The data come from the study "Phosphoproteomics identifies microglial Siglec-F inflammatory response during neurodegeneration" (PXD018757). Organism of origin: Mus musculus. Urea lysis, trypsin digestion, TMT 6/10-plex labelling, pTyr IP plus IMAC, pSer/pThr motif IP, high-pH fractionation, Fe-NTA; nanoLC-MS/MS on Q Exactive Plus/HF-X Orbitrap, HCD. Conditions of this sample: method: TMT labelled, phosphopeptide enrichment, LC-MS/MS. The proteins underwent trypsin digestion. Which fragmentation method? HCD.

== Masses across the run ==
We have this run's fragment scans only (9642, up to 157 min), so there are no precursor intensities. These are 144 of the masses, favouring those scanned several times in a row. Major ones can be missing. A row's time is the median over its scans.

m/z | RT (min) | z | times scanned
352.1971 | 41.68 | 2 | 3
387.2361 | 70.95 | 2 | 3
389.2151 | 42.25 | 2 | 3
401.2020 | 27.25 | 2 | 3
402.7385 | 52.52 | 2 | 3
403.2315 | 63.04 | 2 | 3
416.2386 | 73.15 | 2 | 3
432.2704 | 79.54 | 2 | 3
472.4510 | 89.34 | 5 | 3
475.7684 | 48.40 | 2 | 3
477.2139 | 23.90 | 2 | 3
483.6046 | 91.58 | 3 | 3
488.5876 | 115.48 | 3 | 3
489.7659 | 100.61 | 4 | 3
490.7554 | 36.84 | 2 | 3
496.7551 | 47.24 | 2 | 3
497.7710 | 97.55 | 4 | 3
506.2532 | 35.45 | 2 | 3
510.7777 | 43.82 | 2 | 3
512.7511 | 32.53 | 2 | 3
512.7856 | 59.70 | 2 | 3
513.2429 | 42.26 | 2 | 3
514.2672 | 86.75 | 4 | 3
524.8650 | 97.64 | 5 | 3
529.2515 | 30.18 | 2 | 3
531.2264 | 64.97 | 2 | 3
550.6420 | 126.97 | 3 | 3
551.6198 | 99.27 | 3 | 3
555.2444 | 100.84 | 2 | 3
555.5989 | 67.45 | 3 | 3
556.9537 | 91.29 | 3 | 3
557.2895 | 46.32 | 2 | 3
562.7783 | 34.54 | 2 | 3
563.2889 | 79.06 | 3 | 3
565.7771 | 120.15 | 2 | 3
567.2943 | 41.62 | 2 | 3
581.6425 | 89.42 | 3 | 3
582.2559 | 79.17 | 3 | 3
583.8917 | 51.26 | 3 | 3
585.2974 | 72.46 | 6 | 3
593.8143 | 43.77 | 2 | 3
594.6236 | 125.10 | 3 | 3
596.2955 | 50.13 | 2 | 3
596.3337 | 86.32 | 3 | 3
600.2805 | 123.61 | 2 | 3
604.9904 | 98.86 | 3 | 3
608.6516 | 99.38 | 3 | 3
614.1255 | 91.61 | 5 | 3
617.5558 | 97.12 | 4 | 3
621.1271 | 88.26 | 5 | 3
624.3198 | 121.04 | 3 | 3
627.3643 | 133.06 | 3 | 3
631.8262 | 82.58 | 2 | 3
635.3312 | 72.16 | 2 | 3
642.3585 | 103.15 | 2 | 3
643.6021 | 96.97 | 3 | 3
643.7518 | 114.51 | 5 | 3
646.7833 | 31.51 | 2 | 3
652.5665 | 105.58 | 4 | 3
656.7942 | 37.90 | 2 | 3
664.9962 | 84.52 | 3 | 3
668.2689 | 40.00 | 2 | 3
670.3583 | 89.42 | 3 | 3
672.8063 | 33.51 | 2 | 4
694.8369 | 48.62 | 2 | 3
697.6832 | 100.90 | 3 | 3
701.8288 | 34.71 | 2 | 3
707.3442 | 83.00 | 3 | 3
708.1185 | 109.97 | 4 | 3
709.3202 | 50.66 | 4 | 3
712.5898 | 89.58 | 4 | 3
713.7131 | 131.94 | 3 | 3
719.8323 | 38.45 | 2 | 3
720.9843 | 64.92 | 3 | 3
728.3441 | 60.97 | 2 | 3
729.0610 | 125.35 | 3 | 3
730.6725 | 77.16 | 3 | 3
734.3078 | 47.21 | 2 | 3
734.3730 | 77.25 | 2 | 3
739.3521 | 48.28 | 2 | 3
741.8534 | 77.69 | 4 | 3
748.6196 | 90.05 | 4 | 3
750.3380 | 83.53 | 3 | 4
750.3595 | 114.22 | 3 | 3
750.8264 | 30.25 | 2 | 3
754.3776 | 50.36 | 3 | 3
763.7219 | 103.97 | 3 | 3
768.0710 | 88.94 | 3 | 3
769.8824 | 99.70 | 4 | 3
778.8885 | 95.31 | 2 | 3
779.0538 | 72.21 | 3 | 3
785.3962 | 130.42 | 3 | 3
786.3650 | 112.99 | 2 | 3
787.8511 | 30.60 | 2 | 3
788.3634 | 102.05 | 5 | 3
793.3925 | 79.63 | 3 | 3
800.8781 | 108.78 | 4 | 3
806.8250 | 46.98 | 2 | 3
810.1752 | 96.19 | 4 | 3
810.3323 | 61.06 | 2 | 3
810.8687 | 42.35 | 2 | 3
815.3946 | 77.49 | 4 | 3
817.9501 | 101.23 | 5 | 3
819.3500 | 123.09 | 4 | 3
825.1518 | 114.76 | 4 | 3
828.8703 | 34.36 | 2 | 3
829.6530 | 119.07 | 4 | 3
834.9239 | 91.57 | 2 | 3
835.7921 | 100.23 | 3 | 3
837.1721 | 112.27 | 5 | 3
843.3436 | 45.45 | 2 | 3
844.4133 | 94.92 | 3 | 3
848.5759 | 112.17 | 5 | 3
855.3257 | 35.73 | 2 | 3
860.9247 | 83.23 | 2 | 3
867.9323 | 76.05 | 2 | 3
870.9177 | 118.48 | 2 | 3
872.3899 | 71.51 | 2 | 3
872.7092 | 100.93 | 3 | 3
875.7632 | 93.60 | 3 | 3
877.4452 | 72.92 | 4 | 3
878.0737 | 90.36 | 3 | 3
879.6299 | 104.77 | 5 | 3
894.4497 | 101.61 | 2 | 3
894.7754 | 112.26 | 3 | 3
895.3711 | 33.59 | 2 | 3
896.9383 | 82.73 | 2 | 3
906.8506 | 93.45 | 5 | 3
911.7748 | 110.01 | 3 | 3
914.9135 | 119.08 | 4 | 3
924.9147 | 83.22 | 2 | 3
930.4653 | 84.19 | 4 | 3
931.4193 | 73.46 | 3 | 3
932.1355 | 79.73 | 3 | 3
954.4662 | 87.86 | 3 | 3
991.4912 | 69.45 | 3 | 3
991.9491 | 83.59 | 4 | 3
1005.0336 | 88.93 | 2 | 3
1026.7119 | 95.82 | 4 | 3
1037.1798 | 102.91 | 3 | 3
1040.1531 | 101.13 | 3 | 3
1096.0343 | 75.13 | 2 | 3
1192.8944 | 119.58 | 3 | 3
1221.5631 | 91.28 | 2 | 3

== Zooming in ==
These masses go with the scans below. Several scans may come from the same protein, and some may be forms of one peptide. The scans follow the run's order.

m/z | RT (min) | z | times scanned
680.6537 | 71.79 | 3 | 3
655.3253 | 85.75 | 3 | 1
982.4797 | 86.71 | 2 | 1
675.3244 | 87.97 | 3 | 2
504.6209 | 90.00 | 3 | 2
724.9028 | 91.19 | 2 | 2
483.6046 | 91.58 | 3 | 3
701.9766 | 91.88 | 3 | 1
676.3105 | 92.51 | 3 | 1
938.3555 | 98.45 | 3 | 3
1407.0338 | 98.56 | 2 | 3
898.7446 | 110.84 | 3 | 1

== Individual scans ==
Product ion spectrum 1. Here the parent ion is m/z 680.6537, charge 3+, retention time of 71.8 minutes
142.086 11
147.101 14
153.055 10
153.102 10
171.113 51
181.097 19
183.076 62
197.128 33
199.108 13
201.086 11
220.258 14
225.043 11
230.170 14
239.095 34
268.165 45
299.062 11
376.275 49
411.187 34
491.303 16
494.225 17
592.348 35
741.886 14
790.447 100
Marked peaks: y1 at 376.275; y2 at 491.303; y3 at 592.348; y5 at 790.447; b2 at 201.086; b2-H2O at 183.076; internal PT-CO at 171.113; internal PT-H2O at 181.097; internal PT at 199.108; internal PPTD at 411.187; intact tag at 230.170
Putative peptide: [+42.0106]-SALT[+79.9663]PPTDM[+15.9949]PTPTTDK[+229.1629] - low, 50%; or [+42.0106]-SALTPPTDM[+15.9949]PT[+79.9663]PTTDK[+229.1629] - very low, 30%; or [+42.0106]-SALTPPT[+79.9663]DM[+15.9949]PTPTTDK[+229.1629] - very low, 10%; or none of these - very low, 10%
The site of the modification is ambiguous.
Source protein: Protein RUFY3 (Rufy3, Q9D394)

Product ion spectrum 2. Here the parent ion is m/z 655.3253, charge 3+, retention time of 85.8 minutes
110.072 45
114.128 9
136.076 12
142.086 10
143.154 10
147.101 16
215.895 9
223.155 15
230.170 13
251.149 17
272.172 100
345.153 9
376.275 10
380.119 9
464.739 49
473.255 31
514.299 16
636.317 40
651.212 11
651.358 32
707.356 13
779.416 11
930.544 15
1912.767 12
Marked peaks: y2 at 272.172; y4 at 514.299; y5 at 651.358; y6 at 779.416; b3 at 473.255; b4 at 636.317; b5 at 707.356; internal HL-CO at 223.155; internal HL at 251.149; H immonium at 110.072; Y immonium at 136.076; intact tag at 230.170
Putative peptide: [+229.1629]-DGAYATS[+79.9663]PLQHLEPR - medium, 80%; or [+229.1629]-DGAYAT[+79.9663]SPLQHLEPR - very low, 10%
The site of the modification is ambiguous.
Source protein: RIKEN cDNA B630019K06 gene (B630019K06Rik, Q7TNS5)

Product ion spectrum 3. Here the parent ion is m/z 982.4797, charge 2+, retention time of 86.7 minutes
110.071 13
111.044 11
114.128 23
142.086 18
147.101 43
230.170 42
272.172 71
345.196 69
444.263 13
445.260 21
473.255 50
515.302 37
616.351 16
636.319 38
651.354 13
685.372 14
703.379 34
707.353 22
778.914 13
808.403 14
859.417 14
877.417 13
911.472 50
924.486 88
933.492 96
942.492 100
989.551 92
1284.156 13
Marked peaks: y2 at 272.172; y5 at 651.354; y8 at 989.551; b1 at 345.196; b3 at 473.255; b4 at 636.319; b5 at 707.353; b6 at 808.403; b7-H3PO4 at 877.417; a3 at 445.260; parent-H3PO4²⁺ at 933.492; H immonium at 110.071; intact tag at 230.170
Putative peptide: [+229.1629]-DGAYATS[+79.9663]PLQHLEPR - high, 99%
Source protein: RIKEN cDNA B630019K06 gene (B630019K06Rik, Q7TNS5)

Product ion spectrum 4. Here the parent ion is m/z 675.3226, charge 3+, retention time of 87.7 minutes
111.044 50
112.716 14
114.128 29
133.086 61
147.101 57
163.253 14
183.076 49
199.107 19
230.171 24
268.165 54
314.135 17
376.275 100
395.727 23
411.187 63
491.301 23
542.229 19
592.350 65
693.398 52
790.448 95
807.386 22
Marked peaks: y1 at 376.275; y2 at 491.301; y3 at 592.350; y4 at 693.398; y5 at 790.448; y5²⁺ at 395.727; b2-H2O at 183.076; b8-H3PO4 at 807.386; internal PT at 199.107; internal PTD at 314.135; internal PPTD at 411.187; internal PPTDM at 542.229; intact tag at 230.171
Putative peptide: [+42.0106]-SALT[+79.9663]PPTDMPTPTTDK[+229.1629] - low, 55%; or [+42.0106]-S[+79.9663]ALTPPTDMPTPTTDK[+229.1629] - very low, 20%; or [+42.0106]-SALTPPTDMPT[+79.9663]PTTDK[+229.1629] - very low, 5%; or [+42.0106]-SALTPPT[+79.9663]DMPTPTTDK[+229.1629] - very low, 5%
The site of the modification is ambiguous.
Source protein: Protein RUFY3 (Rufy3, Q9D394)

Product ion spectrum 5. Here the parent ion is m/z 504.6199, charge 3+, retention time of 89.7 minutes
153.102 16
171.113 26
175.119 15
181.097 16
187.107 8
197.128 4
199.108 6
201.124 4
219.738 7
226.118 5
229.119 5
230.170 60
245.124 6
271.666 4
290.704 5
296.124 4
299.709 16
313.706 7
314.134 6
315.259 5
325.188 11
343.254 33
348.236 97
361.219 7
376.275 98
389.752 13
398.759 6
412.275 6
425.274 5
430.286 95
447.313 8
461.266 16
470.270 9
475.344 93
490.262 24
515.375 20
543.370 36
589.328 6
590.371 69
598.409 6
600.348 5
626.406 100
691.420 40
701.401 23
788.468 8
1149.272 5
Marked peaks: y1 at 376.275; y2 at 475.344; y3 at 590.371; y4 at 691.420; y5 at 788.468; b1 at 343.254; b2 at 430.286; b3 at 543.370; b2-H2O at 412.275; b4-H3PO4 at 626.406; a1 at 315.259; a3 at 515.375; internal PT-CO at 171.113; internal PT-H2O at 181.097; internal PT at 199.108; internal SL at 201.124; internal PTD-H2O at 296.124; internal PTD at 314.134; intact tag at 230.170
Putative peptide: [+229.1629]-LSLT[+79.9663]PTDVK[+229.1629] - high, 99%
Source protein: Ataxin-2-like protein (Atxn2l, Q7TQH0)

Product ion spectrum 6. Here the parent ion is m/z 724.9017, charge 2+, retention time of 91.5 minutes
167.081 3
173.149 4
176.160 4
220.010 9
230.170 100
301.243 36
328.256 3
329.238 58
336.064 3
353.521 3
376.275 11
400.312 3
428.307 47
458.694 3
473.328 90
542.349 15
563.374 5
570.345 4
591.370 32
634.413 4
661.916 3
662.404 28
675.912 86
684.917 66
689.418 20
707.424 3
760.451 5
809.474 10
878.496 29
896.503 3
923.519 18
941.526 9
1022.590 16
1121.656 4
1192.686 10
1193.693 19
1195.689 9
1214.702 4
Marked peaks: y1 at 376.275; y2 at 473.328; b1 at 329.238; b2 at 428.307; b3 at 591.370; b4 at 662.404; b5 at 809.474; y3-H3PO4 at 542.349; y4-H3PO4 at 689.418; y5-H3PO4 at 760.451; y6-H3PO4 at 923.519; y7-H3PO4 at 1022.590; b6-H3PO4 at 878.496; a1 at 301.243; a2 at 400.312; a3 at 563.374; a4 at 634.413; parent-H3PO4²⁺ at 675.912; intact tag at 230.170
Putative peptide: [+229.1629]-VVYAFS[+79.9663]PK[+229.1629] - high, 99%
Source protein: Rho GTPase-activating protein 32 (Arhgap32, Q811P8)

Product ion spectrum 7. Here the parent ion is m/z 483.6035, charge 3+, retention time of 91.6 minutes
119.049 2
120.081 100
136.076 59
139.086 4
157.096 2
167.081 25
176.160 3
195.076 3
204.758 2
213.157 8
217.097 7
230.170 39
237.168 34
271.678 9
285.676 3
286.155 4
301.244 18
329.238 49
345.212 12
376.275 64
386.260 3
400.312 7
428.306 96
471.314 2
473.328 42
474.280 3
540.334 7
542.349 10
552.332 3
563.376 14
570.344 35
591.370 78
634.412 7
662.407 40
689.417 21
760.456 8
Same neutral mass as scan 6, in a different charge state and at about the same time. The peaks in common include scan 6's b1, b2, b3, b4, y1 and y2.
Marked peaks: y1 at 376.275; y2 at 473.328; y2²⁺ at 237.168; b1 at 329.238; b2 at 428.306; b3 at 591.370; b4 at 662.407; y3-H3PO4 at 542.349; y3-H3PO4²⁺ at 271.678; y4-H3PO4 at 689.417; y4-H3PO4²⁺ at 345.212; y5-H3PO4 at 760.456; a1 at 301.244; a2 at 400.312; a3 at 563.376; a4 at 634.412; F immonium at 120.081; Y immonium at 136.076; intact tag at 230.170
Putative peptide: [+229.1629]-VVYAFS[+79.9663]PK[+229.1629] - high, 99%
Source protein: Rho GTPase-activating protein 32 (Arhgap32, Q811P8)

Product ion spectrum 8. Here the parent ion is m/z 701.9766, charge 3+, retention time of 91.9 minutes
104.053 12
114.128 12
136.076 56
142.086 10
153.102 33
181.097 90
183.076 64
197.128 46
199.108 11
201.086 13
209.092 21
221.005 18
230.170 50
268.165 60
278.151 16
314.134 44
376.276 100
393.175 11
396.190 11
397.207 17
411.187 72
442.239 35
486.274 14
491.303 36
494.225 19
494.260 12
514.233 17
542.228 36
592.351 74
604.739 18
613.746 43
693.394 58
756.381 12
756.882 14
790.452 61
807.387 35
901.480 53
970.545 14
Marked peaks: y1 at 376.276; y2 at 491.303; y3 at 592.351; y4 at 693.394; y5 at 790.452; b2 at 201.086; y7-H3PO4 at 970.545; y12-H3PO4²⁺ at 756.381; b2-H2O at 183.076; b4-H3PO4 at 397.207; b5-H3PO4 at 494.260; b8-H3PO4 at 807.387; internal PTD at 314.134; internal PPTD at 411.187; internal PPTDM at 542.228; M immonium at 104.053; intact tag at 230.170; y12-H3PO4²⁺+i at 756.882
Putative peptide: [+42.0106]-SALT[+79.9663]PPTDMPT[+79.9663]PTTDK[+229.1629] - fairly high, 95%
Source protein: Protein RUFY3 (Rufy3, Q9D394)

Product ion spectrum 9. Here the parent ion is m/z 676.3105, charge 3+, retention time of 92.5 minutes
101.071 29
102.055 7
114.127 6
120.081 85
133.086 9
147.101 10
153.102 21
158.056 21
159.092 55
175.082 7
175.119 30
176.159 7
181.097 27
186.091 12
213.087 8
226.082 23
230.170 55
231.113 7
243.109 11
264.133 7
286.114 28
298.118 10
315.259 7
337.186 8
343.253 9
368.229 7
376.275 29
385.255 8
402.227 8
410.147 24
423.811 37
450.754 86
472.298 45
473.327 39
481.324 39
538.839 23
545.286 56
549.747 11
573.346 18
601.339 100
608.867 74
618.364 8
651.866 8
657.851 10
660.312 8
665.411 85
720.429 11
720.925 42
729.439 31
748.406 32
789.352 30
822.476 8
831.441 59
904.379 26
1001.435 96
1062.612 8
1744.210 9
Marked peaks: y1 at 175.119; y3 at 385.255; y4 at 545.286; y5 at 660.312; y6 at 789.352; y7 at 904.379; y8 at 1001.435; y9²⁺ at 549.747; b1 at 343.253; b2 at 472.298; b3 at 601.339; b4 at 748.406; y3-NH3 at 368.229; b5-H3PO4 at 831.441; a1 at 315.259; a3 at 573.346; E immonium at 102.055; F immonium at 120.081; intact tag at 230.170
Putative peptide: [+229.1629]-IEEFT[+79.9663]PPDEDC[+57.0215]PLR - fairly high, 90%
Source protein: ATP-dependent DNA helicase Q5 (Recql5, Q8VID5)

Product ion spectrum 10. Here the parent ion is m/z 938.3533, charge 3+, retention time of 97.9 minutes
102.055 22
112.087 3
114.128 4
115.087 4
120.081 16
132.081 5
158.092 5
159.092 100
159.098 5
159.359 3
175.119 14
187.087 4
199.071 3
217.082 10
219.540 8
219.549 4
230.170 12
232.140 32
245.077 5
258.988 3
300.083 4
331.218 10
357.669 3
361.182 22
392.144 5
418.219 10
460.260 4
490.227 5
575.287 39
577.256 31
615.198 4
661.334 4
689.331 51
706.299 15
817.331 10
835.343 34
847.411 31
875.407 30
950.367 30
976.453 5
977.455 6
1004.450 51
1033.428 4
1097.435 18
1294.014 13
Marked peaks: y1 at 175.119; y2 at 232.140; y3 at 361.182; y4 at 490.227; y5 at 577.256; y6 at 706.299; y7 at 835.343; y8 at 950.367; y9 at 1097.435; b1 at 331.218; b2 at 460.260; b3 at 575.287; b5 at 689.331; b6 at 875.407; b7 at 1004.450; y1-NH3 at 158.092; y7-H2O at 817.331; a5 at 661.334; a6 at 847.411; a7 at 976.453; internal ES-H2O at 199.071; internal ES at 217.082; internal ED at 245.077; internal DEF at 392.144; E immonium at 102.055; R-NH3 immonium at 112.087; F immonium at 120.081; W immonium at 159.092; intact tag at 230.170; a7+i at 977.455
Putative peptide: [+229.1629]-TEDGGWEWS[+79.9663]DDEFDEESEEGR - high, 99%
Source protein: Serine/threonine-protein kinase OSR1 (Oxsr1, Q6P9R2)

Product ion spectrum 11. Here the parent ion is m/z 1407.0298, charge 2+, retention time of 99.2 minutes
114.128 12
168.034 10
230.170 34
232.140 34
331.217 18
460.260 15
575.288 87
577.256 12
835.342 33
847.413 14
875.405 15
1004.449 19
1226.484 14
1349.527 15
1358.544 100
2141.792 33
Same neutral mass as scan 10, at another charge. The peaks in common include scan 10's b1, b2, b3, b6, b7, y2, y5 and y7.
Marked peaks: y2 at 232.140; y5 at 577.256; y7 at 835.342; y10 at 1226.484; b1 at 331.217; b2 at 460.260; b3 at 575.288; b6 at 875.405; b7 at 1004.449; a6 at 847.413; intact tag at 230.170
Putative peptide: [+229.1629]-TEDGGWEWS[+79.9663]DDEFDEESEEGR - fairly high, 90%
Source protein: Serine/threonine-protein kinase OSR1 (Oxsr1, Q6P9R2)

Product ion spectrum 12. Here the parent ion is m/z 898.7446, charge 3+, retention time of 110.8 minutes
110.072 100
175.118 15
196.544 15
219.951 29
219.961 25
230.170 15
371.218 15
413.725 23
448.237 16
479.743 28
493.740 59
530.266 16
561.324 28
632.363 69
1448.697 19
Marked peaks: y1 at 175.118; b3 at 561.324; b4 at 632.363; b6²⁺ at 413.725; b7²⁺ at 493.740; H immonium at 110.072; intact tag at 230.170
Putative peptide: [+229.1629]-TVMAHGC[+57.0215]YLS[+79.9663]EEELNIFSER - very low, 35%; or [+229.1629]-TVMAHGC[+57.0215]Y[+79.9663]LSEEELNIFSER - very low, 30%; or [+229.1629]-TVMAHGC[+57.0215]YLSEEELNIFS[+79.9663]ER - very low, 25%
The site of the modification is ambiguous.
Source protein: Guanine deaminase (Gda, Q9R111)

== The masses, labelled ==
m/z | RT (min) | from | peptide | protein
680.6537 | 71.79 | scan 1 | [+42.0106]-SALT[+79.9663]PPTDM[+15.9949]PTPTTDK[+229.1629] (site uncertain) | Rufy3
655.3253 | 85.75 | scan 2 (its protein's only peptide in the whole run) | [+229.1629]-DGAYATS[+79.9663]PLQHLEPR (site uncertain) | RIKEN cDNA B630019K06 gene (Q7TNS5) (rests on one peptide)
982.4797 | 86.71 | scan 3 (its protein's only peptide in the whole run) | [+229.1629]-DGAYATS[+79.9663]PLQHLEPR | RIKEN cDNA B630019K06 gene (Q7TNS5) (rests on one peptide)
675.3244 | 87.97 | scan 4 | [+42.0106]-SALT[+79.9663]PPTDMPTPTTDK[+229.1629] (site uncertain) | Rufy3
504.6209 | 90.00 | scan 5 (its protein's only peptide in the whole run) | [+229.1629]-LSLT[+79.9663]PTDVK[+229.1629] | Atxn2l (rests on one peptide)
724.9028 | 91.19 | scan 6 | [+229.1629]-VVYAFS[+79.9663]PK[+229.1629] | Arhgap32
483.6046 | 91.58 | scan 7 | [+229.1629]-VVYAFS[+79.9663]PK[+229.1629] | Arhgap32
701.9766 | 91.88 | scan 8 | [+42.0106]-SALT[+79.9663]PPTDMPT[+79.9663]PTTDK[+229.1629] | Rufy3
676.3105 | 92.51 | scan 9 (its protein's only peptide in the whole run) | [+229.1629]-IEEFT[+79.9663]PPDEDC[+57.0215]PLR | Recql5 (rests on one peptide)
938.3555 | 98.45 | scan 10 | [+229.1629]-TEDGGWEWS[+79.9663]DDEFDEESEEGR | Oxsr1
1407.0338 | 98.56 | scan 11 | [+229.1629]-TEDGGWEWS[+79.9663]DDEFDEESEEGR | Oxsr1
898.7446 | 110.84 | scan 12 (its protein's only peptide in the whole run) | [+229.1629]-TVMAHGC[+57.0215]YLS[+79.9663]EEELNIFSER (site uncertain) | Gda (rests on one peptide)